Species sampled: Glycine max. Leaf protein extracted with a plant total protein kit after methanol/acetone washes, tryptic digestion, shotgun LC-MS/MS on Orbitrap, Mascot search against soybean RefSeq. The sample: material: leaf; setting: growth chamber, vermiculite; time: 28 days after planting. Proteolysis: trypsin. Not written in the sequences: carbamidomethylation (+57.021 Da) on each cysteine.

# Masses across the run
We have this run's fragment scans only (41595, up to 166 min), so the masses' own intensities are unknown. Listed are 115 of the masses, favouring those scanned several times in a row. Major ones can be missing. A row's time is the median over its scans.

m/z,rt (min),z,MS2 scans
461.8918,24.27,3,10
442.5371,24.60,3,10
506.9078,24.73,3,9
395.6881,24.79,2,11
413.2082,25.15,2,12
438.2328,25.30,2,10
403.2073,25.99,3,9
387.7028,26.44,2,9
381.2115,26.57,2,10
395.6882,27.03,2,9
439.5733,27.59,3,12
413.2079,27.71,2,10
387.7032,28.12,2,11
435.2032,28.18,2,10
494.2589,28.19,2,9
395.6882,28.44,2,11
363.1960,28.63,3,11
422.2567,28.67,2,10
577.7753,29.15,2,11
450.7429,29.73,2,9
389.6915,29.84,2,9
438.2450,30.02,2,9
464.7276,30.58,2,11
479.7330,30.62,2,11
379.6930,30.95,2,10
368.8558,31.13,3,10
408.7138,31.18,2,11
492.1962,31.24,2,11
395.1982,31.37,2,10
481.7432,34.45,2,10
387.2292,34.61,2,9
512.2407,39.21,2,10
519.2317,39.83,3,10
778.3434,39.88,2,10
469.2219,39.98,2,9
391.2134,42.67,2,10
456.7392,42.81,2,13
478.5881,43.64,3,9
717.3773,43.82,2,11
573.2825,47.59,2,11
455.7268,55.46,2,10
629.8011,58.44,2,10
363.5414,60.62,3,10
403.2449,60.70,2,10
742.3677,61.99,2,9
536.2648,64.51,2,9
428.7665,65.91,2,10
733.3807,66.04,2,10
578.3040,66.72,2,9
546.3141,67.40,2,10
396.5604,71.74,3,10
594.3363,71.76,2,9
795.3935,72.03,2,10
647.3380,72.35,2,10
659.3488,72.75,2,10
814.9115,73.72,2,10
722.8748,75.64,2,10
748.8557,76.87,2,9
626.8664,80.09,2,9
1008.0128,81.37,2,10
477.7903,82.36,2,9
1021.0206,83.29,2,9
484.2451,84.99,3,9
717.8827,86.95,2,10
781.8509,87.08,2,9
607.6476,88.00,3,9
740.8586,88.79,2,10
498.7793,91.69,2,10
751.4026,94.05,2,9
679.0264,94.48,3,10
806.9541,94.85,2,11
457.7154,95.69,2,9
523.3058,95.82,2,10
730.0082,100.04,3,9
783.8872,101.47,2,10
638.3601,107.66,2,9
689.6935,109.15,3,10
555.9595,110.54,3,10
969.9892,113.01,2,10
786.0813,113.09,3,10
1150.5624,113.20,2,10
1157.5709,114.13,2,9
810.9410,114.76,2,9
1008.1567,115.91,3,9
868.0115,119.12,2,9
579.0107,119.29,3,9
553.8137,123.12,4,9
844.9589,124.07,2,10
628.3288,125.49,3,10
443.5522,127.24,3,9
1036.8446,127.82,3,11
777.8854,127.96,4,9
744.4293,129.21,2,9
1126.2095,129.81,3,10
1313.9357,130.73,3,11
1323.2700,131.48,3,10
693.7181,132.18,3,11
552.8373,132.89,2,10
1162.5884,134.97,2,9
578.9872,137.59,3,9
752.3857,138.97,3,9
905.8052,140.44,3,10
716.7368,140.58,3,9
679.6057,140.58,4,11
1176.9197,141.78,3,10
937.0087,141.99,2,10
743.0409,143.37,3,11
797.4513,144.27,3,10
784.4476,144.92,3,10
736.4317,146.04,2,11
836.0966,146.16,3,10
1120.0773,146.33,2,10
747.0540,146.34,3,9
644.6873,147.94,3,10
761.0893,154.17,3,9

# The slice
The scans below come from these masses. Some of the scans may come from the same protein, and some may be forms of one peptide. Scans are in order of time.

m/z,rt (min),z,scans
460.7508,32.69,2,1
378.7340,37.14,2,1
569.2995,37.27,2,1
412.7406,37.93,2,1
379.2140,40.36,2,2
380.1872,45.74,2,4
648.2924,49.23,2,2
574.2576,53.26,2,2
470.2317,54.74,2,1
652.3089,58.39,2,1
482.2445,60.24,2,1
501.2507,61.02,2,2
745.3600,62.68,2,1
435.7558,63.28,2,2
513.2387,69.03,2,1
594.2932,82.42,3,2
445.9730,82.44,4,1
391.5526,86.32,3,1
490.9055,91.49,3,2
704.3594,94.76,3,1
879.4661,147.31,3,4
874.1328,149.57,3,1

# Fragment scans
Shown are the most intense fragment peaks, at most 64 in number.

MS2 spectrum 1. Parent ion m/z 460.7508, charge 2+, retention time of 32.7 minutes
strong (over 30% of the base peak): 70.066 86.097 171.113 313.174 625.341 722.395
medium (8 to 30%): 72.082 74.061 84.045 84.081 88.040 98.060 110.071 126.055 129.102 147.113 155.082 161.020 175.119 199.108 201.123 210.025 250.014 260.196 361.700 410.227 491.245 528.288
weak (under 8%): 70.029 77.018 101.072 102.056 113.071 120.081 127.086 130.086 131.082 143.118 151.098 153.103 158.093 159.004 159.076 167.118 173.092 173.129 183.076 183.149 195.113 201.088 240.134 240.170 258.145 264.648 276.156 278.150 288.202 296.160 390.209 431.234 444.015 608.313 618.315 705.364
Annotation:
y1 +R 175.119
y4 +GQA 431.234
y5 +P 528.288
y5(2+) 264.648
y6 +P 625.341
y6(2+) 313.174
y7 +P 722.395
y7(2+) 361.700
y8(2+) +P 410.227
b2 +TP 199.108
b3 +P 296.160
y1-NH3 158.093
y6-NH3 608.313
y7-NH3 705.364
b3-H2O 278.150
a1 74.061
a2 171.113
PG-CO internal 127.086
PG internal 155.082
PP-CO internal 167.118
PP internal 195.113
imm(P) 70.066
imm(Q-NH3) 84.045
imm(Q) 101.072
Best hit: TPPPPGQAR - 95%
Protein: NADH-ubiquinone oxidoreductase ESSS subunit (LOC100811405, I1L9V7)

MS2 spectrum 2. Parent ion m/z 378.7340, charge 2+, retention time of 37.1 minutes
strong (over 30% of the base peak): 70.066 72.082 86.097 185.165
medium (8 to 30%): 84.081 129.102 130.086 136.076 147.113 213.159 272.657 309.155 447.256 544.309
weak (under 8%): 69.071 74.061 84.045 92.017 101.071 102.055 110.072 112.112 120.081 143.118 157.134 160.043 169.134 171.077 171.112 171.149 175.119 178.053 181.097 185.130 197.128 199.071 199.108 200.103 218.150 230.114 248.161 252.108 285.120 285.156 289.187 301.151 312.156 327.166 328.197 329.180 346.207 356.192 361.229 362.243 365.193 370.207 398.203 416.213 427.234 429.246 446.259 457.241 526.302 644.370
Annotation:
y1 +K 147.113
y2 +A 218.150
y3 +Q 346.207
y4 +T 447.256
y5 +P 544.309
y5(2+) 272.657
b2 +VL 213.159
y1-H2O 129.102
y1-NH3 130.086
y3-H2O 328.197
y3-NH3 329.180
y4-H2O 429.246
y5-H2O 526.302
a2 185.165
PT-CO internal 171.112
PT-H2O internal 181.097
PT internal 199.108
QA internal 200.103
TQ internal 230.114
TQA internal 301.151
PTQ-H2O internal 309.155
PTQ internal 327.166
PTQA internal 398.203
imm(P) 70.066
imm(V) 72.082
imm(T) 74.061
imm(Q-NH3) 84.045
imm(K-NH3) 84.081
imm(L/I) 86.097
imm(Q) 101.071
Best hit: VLPTQAK - 99%
Protein: DUF1731 domain-containing protein (GLYMA_11G110000, I1LJ50)

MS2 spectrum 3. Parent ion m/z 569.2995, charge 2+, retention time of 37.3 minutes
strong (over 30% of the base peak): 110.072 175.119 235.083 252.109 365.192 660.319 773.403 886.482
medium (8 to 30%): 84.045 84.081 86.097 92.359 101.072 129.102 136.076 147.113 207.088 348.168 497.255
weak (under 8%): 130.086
Annotation:
y1 +R 175.119
y4 +GQH 497.255
y5 +Y 660.319
y6 +I 773.403
y7 +L 886.482
b2 +NH 252.109
b3 +L 365.192
b2-NH3 235.083
b3-NH3 348.168
imm(Q-NH3) 84.045
imm(L/I) 86.097
imm(Q) 101.072
imm(H) 110.072
imm(Y) 136.076
Best hit: NHLIYGQHR - 99%
Protein: Large ribosomal subunit protein uL2cz (rpl2-A, P18663) (or a close relative)

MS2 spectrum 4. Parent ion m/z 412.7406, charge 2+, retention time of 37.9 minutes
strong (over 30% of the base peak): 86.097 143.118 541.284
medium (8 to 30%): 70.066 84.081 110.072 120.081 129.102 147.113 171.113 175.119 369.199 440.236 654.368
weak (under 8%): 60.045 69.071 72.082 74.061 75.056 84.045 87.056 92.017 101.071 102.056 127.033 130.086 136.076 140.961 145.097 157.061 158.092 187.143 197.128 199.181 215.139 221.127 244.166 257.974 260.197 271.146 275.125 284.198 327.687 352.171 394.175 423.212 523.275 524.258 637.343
Annotation:
y1 +R 175.119
y3 +GH 369.199
y4 +A 440.236
y5 +T 541.284
y5(2+) 271.146
y6 +I 654.368
y6(2+) 327.687
b2 +GI 171.113
b3 +I 284.198
y1-NH3 158.092
y3-NH3 352.171
y4-NH3 423.212
y5-H2O 523.275
y5-NH3 524.258
y6-NH3 637.343
a2 143.118
IT-CO internal 187.143
IT-H2O internal 197.128
IT internal 215.139
imm(T) 74.061
imm(L/I) 86.097
imm(H) 110.072
Best hit: GIITAGHR - 95%
Protein: Large ribosomal subunit protein uL2cz (rpl2-A, P18663) (or a close relative)

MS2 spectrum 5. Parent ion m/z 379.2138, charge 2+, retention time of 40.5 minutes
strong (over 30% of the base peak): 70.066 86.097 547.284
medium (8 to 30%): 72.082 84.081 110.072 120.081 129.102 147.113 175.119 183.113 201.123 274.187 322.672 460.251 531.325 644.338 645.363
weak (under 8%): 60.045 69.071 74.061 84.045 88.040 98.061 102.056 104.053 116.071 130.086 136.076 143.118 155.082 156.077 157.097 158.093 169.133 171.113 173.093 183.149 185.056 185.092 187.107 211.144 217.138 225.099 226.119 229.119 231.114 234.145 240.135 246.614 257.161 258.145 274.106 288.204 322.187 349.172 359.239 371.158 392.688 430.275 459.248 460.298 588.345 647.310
Annotation:
y1 +R 175.119
y2 +V 274.187
y4 +GE 460.251
y5 +S 547.284
y6 +P 644.338
y6(2+) 322.672
b2 +LP 211.144
y1-NH3 158.093
y2-NH3 257.161
a2 183.149
PS-CO internal 157.097
PS internal 185.092
EV-CO internal 201.123
EV internal 229.119
SGE internal 274.106
PSGE internal 371.158
imm(S) 60.045
imm(P) 70.066
imm(V) 72.082
imm(E-H2O) 84.045
imm(L/I) 86.097
imm(E) 102.056
Best hit: LPSGEVR - 65%
Protein: Large ribosomal subunit protein uL2cz (rpl2-A, P18663) (or a close relative), if the peptide is right

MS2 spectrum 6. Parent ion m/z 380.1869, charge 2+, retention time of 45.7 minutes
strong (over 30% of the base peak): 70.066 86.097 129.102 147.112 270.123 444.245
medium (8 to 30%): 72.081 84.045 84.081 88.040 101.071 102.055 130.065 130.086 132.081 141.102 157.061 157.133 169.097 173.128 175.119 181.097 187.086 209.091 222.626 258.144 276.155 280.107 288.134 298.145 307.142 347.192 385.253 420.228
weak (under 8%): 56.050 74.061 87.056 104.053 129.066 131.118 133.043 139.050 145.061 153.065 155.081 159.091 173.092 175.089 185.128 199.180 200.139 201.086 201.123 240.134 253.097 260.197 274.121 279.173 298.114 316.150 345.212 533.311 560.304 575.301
Annotation: -
Best hit: no confident match

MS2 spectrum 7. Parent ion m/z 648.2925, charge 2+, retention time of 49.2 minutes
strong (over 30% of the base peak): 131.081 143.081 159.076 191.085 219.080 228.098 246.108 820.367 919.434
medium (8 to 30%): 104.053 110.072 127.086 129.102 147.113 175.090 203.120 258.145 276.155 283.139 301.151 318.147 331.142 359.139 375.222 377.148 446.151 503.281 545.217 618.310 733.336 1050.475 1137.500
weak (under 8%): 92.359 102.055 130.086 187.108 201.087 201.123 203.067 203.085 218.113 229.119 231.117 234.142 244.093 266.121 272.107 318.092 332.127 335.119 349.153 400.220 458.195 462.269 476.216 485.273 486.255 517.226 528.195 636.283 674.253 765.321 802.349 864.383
Annotation:
y1 +K 147.113
y2 +E 276.155
y3 +V 375.222
y4 +Q 503.281
y5 +D 618.310
y6 +D 733.336
y7 +S 820.367
y8 +V 919.434
y9 +M 1050.475
y10 +S 1137.500
b2 +SA 159.076
b3 +S 246.108
b4 +M 377.148
b5 +V 476.216
y1-H2O 129.102
y1-NH3 130.086
y2-H2O 258.145
y4-H2O 485.273
y4-NH3 486.255
y7-H2O 802.349
y9-NH3(2+) 517.226
b3-H2O 228.098
b4-H2O 359.139
a2 131.081
a3 218.113
a4 349.153
VS internal 187.108
SM-CO internal 191.085
VE-CO internal 201.123
SD internal 203.067
MV-CO internal 203.120
SM internal 219.080
VE internal 229.119
MV internal 231.117
DQ internal 244.093
SDD internal 318.092
SMV internal 318.147
SDDQ internal 446.151
imm(E) 102.055
imm(M) 104.053
Best hit: SASMVSDDQVEK - 99%
Protein: 50S ribosomal protein L31 (LOC100782305, I1M8A1)

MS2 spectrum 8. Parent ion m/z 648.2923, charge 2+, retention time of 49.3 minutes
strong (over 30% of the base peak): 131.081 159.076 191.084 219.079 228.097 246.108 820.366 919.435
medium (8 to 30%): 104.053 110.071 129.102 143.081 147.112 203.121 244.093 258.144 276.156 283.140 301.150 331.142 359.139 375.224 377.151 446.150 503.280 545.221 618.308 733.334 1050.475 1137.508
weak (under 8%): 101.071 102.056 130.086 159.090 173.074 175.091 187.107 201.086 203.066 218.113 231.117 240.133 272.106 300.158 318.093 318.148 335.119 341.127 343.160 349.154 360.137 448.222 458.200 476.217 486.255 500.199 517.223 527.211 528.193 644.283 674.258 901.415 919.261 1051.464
The same precursor as scan 7 and at about the same time. The peaks in common include that scan's y3, y4, y5, y6, y7, y8, y9 and y10.
Annotation:
y1 +K 147.112
y2 +E 276.156
y3 +V 375.224
y4 +Q 503.280
y5 +D 618.308
y6 +D 733.334
y7 +S 820.366
y8 +V 919.435
y9 +M 1050.475
y10 +S 1137.508
b2 +SA 159.076
b3 +S 246.108
b4 +M 377.151
b5 +V 476.217
y1-H2O 129.102
y1-NH3 130.086
y2-H2O 258.144
y4-NH3 486.255
y9-NH3(2+) 517.223
b3-H2O 228.097
b4-H2O 359.139
a2 131.081
a3 218.113
a4 349.154
a5 448.222
VS internal 187.107
SM-CO internal 191.084
SD internal 203.066
MV-CO internal 203.121
SM internal 219.079
MV internal 231.117
DQ internal 244.093
SDD internal 318.093
SMV internal 318.148
DQV internal 343.160
SDDQ internal 446.150
imm(Q) 101.071
imm(E) 102.056
imm(M) 104.053
Best hit: SASMVSDDQVEK - 99%
Protein: 50S ribosomal protein L31 (LOC100782305, I1M8A1)

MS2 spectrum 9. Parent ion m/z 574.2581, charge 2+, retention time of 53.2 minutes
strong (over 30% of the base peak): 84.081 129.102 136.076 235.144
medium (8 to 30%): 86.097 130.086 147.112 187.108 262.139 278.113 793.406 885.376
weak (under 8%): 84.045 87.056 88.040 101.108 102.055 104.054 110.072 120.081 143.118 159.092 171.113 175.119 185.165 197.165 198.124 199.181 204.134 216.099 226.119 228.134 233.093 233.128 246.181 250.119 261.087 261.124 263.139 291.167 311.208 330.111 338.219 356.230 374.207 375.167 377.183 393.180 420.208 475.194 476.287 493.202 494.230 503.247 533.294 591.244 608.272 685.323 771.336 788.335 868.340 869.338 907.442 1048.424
Annotation:
y1 +K 147.112
y2 +D 262.139
y3 +M 393.180
y4 +T 494.230
y5 +N 608.272
y6 +Y 771.336
y7 +N 885.376
y8 +Y 1048.424
b2 +VY 263.139
b3 +N 377.183
y1-H2O 129.102
y1-NH3 130.086
y3-H2O 375.167
y5-NH3 591.244
y7-NH3 868.340
b7-NH3 869.338
a2 235.144
NT internal 216.099
YN-CO internal 250.119
YN internal 278.113
NYNT internal 493.202
imm(K-NH3) 84.081
imm(N) 87.056
imm(D) 88.040
imm(K) 101.108
imm(M) 104.054
imm(Y) 136.076
Best hit: VYNYNTMDK - 99%
Protein: Coatomer subunit beta' (LOC100815780, K7M3V5)
Another precursor seems to contribute: KLNPYLESGK/2 at m/z 574.82, with y2 204.134, y3 291.167, b3 356.230, y4 420.208, y5 533.294, y7 793.406

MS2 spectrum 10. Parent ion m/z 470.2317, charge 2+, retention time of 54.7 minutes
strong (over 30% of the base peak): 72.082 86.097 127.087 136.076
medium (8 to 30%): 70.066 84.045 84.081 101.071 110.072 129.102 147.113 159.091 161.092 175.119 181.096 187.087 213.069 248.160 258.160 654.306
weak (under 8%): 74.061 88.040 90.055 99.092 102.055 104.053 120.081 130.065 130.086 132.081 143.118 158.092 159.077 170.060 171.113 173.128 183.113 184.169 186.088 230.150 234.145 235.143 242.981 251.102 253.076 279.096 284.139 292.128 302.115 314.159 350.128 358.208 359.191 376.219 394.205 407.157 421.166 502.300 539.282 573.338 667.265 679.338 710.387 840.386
Annotation:
y1 +K 147.113
y2 +T 248.160
y3 +Q 376.219
y4 +Y 539.282
y5 +D 654.306
y6 +W 840.386
y1-H2O 129.102
y1-NH3 130.086
y2-H2O 230.150
y3-H2O 358.208
y3-NH3 359.191
a2 258.160
DYQ internal 407.157
imm(V) 72.082
imm(T) 74.061
imm(Q-NH3) 84.045
imm(K-NH3) 84.081
imm(D) 88.040
imm(Q) 101.071
imm(Y) 136.076
imm(W) 159.091
Best hit: VWDYQTK - 99%
Protein: Coatomer subunit beta' (LOC100815780, K7M3V5)

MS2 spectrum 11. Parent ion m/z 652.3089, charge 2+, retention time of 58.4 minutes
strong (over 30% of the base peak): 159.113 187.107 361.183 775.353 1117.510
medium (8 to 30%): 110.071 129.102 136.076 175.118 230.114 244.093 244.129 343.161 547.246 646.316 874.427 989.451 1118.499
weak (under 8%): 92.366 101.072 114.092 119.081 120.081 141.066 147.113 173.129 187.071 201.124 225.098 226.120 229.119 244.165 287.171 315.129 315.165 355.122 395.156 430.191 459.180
Annotation:
y1 +R 175.118
y3 +GE 361.183
y5 +AD 547.246
y6 +V 646.316
y7 +E 775.353
y8 +V 874.427
y9 +D 989.451
y11 +GA 1117.510
b2 +SV 187.107
b3 +G 244.129
b4 +A 315.165
b5 +D 430.191
y4-NH3 459.180
b3-H2O 226.120
a2 159.113
a4 287.171
AD internal 187.071
VE-CO internal 201.124
VE internal 229.119
GAD internal 244.093
VGAD internal 343.161
Best hit: SVGADVEVADGER - 99%
Protein: Coatomer subunit beta' (LOC100815780, K7M3V5)

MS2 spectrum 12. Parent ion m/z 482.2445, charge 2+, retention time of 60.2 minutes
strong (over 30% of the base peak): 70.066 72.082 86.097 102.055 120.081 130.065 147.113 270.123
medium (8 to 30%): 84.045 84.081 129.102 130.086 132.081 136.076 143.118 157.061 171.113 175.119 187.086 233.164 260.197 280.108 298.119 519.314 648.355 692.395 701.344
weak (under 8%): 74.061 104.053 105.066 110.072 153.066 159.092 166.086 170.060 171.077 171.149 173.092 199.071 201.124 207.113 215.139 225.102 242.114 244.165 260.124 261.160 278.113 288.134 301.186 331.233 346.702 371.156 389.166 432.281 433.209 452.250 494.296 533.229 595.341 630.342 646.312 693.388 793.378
Annotation:
y1 +K 147.113
y2 +L 260.197
y3 +A 331.233
y4 +T 432.281
y5 +S 519.314
y6 +E 648.355
y1-H2O 129.102
y1-NH3 130.086
y6-H2O 630.342
b2-H2O 298.119
a1 102.055
a2 288.134
STA-H2O internal 242.114
STA internal 260.124
ESTA internal 389.166
imm(T) 74.061
imm(E-H2O) 84.045
imm(K-NH3) 84.081
imm(L/I) 86.097
imm(W) 159.092
Best hit: EWESTALK - 98%
Protein: DUF1731 domain-containing protein (GLYMA_11G110000, I1LJ50)

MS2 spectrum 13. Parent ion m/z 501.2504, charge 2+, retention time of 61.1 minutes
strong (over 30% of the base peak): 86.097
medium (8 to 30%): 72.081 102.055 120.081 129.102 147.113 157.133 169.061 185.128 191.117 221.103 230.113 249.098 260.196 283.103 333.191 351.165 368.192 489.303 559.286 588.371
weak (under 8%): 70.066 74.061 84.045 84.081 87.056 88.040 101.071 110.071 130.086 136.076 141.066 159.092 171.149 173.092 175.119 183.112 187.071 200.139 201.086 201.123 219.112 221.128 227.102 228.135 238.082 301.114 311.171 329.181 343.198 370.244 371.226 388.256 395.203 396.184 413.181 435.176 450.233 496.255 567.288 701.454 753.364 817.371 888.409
Annotation:
y1 +K 147.113
y2 +W 333.191
y4 +PE 559.286
y6 +EE 817.371
y7 +A 888.409
b2 +IA 185.128
y1-H2O 129.102
y1-NH3 130.086
a2 157.133
PEW internal 413.181
imm(P) 70.066
imm(E-H2O) 84.045
imm(K-NH3) 84.081
imm(L/I) 86.097
imm(E) 102.055
imm(W) 159.092
Best hit: IAEEPEWK - 99%
Protein: DUF1731 domain-containing protein (GLYMA_11G110000, I1LJ50)
Another precursor seems to contribute: EGNIVTQIK/2 at m/z 501.29, with b2 187.071, y2 260.196, b3 301.114, y3 388.256, y4 489.303, y5 588.371, y6 701.454

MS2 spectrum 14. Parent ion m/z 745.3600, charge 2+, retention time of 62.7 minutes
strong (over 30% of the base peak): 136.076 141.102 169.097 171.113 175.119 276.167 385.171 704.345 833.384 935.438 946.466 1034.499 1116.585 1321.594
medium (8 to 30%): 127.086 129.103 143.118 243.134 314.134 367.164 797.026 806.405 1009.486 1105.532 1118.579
Annotation:
y1 +R 175.119
y2 +T 276.167
y7 806.405
y8 +E 935.438
y9 +V 1034.499
y10 +A 1105.532
b2 +AP 169.097
b4 +SE 385.171
b4-H2O 367.164
a2 141.102
AV-CO internal 143.118
AV internal 171.113
PSE internal 314.134
Best hit: APSEAVETVTNDTR - 99%
Protein: Phosphatidylinositol-3,4,5-trisphosphate 3-phosphatase (LOC100799214, K7N347)

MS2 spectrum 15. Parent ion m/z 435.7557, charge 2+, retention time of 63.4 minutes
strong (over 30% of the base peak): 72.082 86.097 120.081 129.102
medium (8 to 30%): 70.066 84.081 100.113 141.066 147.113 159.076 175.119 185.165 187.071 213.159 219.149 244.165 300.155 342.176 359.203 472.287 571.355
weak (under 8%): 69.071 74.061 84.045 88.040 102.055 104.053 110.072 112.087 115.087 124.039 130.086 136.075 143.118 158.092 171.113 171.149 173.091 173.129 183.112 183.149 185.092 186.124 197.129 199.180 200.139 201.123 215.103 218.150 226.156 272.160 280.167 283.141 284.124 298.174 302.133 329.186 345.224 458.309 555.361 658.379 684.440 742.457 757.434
Annotation:
y1 +R 175.119
y3 +PS 359.203
y4 +I 472.287
y5 +V 571.355
y6 +I 684.440
b2 +GE 187.071
b3 +I 300.155
y1-NH3 158.092
y3-NH3 342.176
a2 159.076
a3 272.160
PS internal 185.092
IV-CO internal 185.165
IV internal 213.159
IPS-H2O internal 280.167
IPS internal 298.174
imm(P) 70.066
imm(V) 72.082
imm(E-H2O) 84.045
imm(L/I) 86.097
imm(E) 102.055
imm(R-NH3) 112.087
Best hit: GEIVIPSR - 99%
Protein: 50S ribosomal protein L31 (LOC100782305, I1M8A1)

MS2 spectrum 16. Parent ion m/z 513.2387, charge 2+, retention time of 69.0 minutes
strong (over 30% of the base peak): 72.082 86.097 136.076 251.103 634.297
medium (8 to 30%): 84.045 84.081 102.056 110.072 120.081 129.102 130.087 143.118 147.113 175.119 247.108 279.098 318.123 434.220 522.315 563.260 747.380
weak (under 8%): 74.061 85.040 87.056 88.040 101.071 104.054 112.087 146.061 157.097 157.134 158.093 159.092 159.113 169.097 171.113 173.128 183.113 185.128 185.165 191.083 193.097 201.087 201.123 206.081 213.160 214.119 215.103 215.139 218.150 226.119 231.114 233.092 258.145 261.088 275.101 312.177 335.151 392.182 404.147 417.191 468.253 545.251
Annotation:
y1 +R 175.119
y2 +C 335.151
y3 +V 434.220
y4 +E 563.260
y5 +A 634.297
y6 +L 747.380
b2 +DY 279.098
b3 +L 392.182
y1-NH3 158.093
y2-NH3 318.123
y3-NH3 417.191
y4-H2O 545.251
b2-H2O 261.088
a1 88.040
a2 251.103
LA-CO internal 157.134
LA internal 185.128
AE internal 201.087
imm(V) 72.082
imm(E-H2O) 84.045
imm(L/I) 86.097
imm(E) 102.056
imm(R-NH3) 112.087
imm(Y) 136.076
Best hit: DYLAEVCR - 99%
Protein: DUF1731 domain-containing protein (GLYMA_11G110000, I1LJ50)

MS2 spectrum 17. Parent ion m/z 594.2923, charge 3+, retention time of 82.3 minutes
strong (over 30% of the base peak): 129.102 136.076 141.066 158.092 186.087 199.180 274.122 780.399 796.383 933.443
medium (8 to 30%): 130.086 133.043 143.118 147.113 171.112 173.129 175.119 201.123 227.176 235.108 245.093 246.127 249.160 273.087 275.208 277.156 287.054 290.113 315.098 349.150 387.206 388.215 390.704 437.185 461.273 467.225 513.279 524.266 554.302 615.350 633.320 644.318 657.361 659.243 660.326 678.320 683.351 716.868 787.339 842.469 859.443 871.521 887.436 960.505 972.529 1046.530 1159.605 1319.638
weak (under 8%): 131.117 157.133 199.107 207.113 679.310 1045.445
Annotation:
y1 +K 147.113
y2 +K 275.208
y4 +GE 461.273
y6 +GD 633.320
y7 +Y 796.383
y8 +H 933.443
y8(2+) 467.225
y9 +I 1046.530
y10 +L 1159.605
y11 +C 1319.638
y11(2+) 660.326
y12(2+) +I 716.868
b2 +NA 186.087
b3 +Y 349.150
y1-H2O 129.102
y1-NH3 130.086
a2 158.092
LI-CO internal 199.180
AY-CO internal 207.113
LI internal 227.176
AY internal 235.108
IC-CO internal 246.127
YI-CO internal 249.160
IC internal 274.122
YI internal 277.156
ICL internal 387.206
YIC internal 437.185
CLIH internal 524.266
imm(C(cam)) 133.043
imm(Y) 136.076
Best hit: NAYICLIHYGDGEKK - 99%
Protein: Large ribosomal subunit protein uL2cz (rpl2-A, P18663) (or a close relative)

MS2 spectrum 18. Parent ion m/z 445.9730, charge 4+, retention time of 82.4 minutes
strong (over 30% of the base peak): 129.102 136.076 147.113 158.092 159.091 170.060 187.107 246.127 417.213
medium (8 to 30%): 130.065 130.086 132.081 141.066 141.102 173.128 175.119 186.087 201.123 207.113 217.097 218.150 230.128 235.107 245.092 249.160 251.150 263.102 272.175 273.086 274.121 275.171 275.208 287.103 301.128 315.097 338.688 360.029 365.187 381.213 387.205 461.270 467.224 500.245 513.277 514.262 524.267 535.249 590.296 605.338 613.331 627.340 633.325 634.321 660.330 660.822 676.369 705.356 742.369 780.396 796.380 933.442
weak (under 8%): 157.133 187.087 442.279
Same neutral mass as scan 17, at another charge and at about the same time. Recurring here: scan 17's y1, y2, y4, y6, y7, y8, y8(2+) and y11(2+).
Annotation:
y1 +K 147.113
y2 +K 275.208
y4 +GE 461.270
y6 +GD 633.325
y7 +Y 796.380
y8 +H 933.442
y8(2+) 467.224
y10(3+) +LI 387.205
y11(2+) +C 660.330
b2 +NA 186.087
y1-H2O 129.102
y1-NH3 130.086
a2 158.092
CLIH internal 524.267
imm(Y) 136.076
Best hit: NAYICLIHYGDGEKK - 99%
Protein: Large ribosomal subunit protein uL2cz (rpl2-A, P18663) (or a close relative)

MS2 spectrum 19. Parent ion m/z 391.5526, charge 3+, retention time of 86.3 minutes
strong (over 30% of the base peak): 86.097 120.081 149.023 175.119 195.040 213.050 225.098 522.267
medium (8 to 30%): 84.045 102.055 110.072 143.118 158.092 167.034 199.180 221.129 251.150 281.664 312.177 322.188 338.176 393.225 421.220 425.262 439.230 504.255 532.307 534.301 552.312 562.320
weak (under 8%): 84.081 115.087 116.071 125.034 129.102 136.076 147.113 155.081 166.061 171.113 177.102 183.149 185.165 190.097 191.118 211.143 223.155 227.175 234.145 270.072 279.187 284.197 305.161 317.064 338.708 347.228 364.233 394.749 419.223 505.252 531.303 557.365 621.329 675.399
Annotation:
y1 +R 175.119
y2 +F 322.188
y3 +A 393.225
y4 +E 522.267
y5 +V 621.329
b2 +SH 225.098
b4 +IT 439.230
b5 +L 552.312
y1-NH3 158.092
y2-NH3 305.161
y4-H2O 504.255
b4-H2O 421.220
b5-H2O 534.301
HI-CO internal 223.155
HI internal 251.150
imm(E-H2O) 84.045
imm(L/I) 86.097
imm(E) 102.055
imm(H) 110.072
imm(F) 120.081
Best hit: SHITLVEAFR - 99%
Protein: Coatomer subunit beta' (LOC100815780, K7M3V5)

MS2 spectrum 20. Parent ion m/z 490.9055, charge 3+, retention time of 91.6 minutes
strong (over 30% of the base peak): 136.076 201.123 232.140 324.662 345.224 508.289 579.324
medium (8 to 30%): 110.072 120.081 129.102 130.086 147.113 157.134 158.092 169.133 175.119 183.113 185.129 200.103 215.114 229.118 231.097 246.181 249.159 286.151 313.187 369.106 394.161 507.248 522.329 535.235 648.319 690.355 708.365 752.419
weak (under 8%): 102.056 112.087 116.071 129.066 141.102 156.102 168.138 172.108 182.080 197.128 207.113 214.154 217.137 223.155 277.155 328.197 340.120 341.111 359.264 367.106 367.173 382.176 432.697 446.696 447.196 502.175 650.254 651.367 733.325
Annotation: -
Best hit: unknown

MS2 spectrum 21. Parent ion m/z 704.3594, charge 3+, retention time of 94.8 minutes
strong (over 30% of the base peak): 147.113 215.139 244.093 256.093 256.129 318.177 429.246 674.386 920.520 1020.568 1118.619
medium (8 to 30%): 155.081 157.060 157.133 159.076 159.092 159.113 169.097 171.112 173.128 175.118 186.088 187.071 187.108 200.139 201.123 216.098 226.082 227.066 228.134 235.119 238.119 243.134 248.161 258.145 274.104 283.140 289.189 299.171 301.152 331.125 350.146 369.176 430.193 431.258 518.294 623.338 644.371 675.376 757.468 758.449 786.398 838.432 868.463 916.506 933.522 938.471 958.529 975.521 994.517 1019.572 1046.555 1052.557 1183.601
Annotation:
y1 +K 147.113
y3 +GN 318.177
y4 +L 431.258
y5 +S 518.294
y9 975.521
y10 +A 1046.555
y11 +H 1183.601
b2 +VS 187.108
b3 +N 301.152
b4 +E 430.193
b2-H2O 169.097
b3-H2O 283.140
a2 159.113
Best hit: VSNEIANLSHATEQVSLGNK - 99%
Protein: Phosphatidylinositol-3,4,5-trisphosphate 3-phosphatase (LOC100799214, K7N347)

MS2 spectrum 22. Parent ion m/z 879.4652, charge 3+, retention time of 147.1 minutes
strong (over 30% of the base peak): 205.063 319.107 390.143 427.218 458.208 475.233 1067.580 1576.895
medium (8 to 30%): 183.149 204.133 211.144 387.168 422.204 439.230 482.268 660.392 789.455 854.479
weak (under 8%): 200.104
Annotation:
y2 +GK 204.133
y6 660.392
y15 1576.895
y16(2+) +M 854.479
y20(2+) 1067.580
b2 +M[Oxidation]G 205.063
b3 +N 319.107
b4 +A 390.143
b5-CH4SO 439.230
LP-CO internal 183.149
LP internal 211.144
PLTD internal 427.218
Best hit: M[Oxidation]GNALPLTDMPLGTAIHNIEITLGK - 90%
Protein: Large ribosomal subunit protein uL2cz (rpl2-A, P18663)

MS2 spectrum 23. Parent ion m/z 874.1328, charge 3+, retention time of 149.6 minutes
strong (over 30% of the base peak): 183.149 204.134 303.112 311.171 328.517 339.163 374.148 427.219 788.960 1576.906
Against scan 22, this peptide measures about 16.00 Da lighter. The peaks in common include scan 22's y2 and y15. Shifted by that mass: scan 22's b3 to 303.112, b4 to 374.148.
Annotation:
y2 +GK 204.134
y15 1576.906
y15(2+) 788.960
b3 +MGN 303.112
b4 +A 374.148
PLTD internal 427.219
Best hit: MGNALPLTDMPLGTAIHNIEITLGK - 60%
Protein: Large ribosomal subunit protein uL2cz (rpl2-A, P18663), if the peptide is right

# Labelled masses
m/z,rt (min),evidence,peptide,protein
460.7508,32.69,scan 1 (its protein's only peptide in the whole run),TPPPPGQAR,NADH-ubiquinone oxidoreductase ESSS subunit (I1L9V7) (rests on one peptide)
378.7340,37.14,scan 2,VLPTQAK,DUF1731 domain-containing protein (I1LJ50)
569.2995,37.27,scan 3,NHLIYGQHR,rpl2-A (or a close relative)
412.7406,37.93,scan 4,GIITAGHR,rpl2-A (or a close relative)
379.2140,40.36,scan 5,LPSGEVR (uncertain),"rpl2-A (or a close relative), if the peptide is right"
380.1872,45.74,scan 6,unknown,-
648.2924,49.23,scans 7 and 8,SASMVSDDQVEK,50S ribosomal protein L31 (I1M8A1)
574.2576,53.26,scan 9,VYNYNTMDK,Coatomer subunit beta' (K7M3V5)
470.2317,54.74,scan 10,VWDYQTK,Coatomer subunit beta' (K7M3V5)
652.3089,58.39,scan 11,SVGADVEVADGER,Coatomer subunit beta' (K7M3V5)
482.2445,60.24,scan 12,EWESTALK,DUF1731 domain-containing protein (I1LJ50)
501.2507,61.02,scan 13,IAEEPEWK,DUF1731 domain-containing protein (I1LJ50)
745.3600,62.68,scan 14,APSEAVETVTNDTR,"Phosphatidylinositol-3,4,5-trisphosphate 3-phosphatase (K7N347)"
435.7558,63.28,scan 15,GEIVIPSR,50S ribosomal protein L31 (I1M8A1)
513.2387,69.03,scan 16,DYLAEVCR,DUF1731 domain-containing protein (I1LJ50)
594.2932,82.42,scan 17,NAYICLIHYGDGEKK,rpl2-A (or a close relative)
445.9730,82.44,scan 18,NAYICLIHYGDGEKK,rpl2-A (or a close relative)
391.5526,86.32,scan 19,SHITLVEAFR,Coatomer subunit beta' (K7M3V5)
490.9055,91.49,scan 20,unknown,-
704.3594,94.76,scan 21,VSNEIANLSHATEQVSLGNK,"Phosphatidylinositol-3,4,5-trisphosphate 3-phosphatase (K7N347)"
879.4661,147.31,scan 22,M[Oxidation]GNALPLTDMPLGTAIHNIEITLGK,rpl2-A
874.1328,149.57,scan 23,MGNALPLTDMPLGTAIHNIEITLGK (uncertain),"rpl2-A, if the peptide is right"

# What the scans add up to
- Scans 2, 12, 13 and 16: 4 peptides of DUF1731 domain-containing protein (GLYMA_11G110000, I1LJ50). These scans cover residues 99-106, 188-203 and 324-330 of its 350 residues.
- Scans 3, 4, 17, 18 and 22: 4 peptides of Large ribosomal subunit protein uL2cz (rpl2-A, P18663). These scans cover residues 28-36, 45-52, 86-100 and 124-148 of its 274 residues. 3 of the peptides could also come from a close relative. Scans 5 and 23 may belong here too.
- Scans 7, 8 and 15: 2 peptides of 50S ribosomal protein L31 (LOC100782305, I1M8A1). These scans cover residues 86-97 and 116-123 of its 134 residues.
- Scans 9, 10, 11 and 19: 4 peptides of Coatomer subunit beta' (LOC100815780, K7M3V5). These scans cover residues 83-91, 213-219, 329-341 and 832-841 of its 920 residues.
- Scans 14 and 21: 2 peptides of Phosphatidylinositol-3,4,5-trisphosphate 3-phosphatase (LOC100799214, K7N347). These scans cover residues 531-544 and 551-570 of its 623 residues.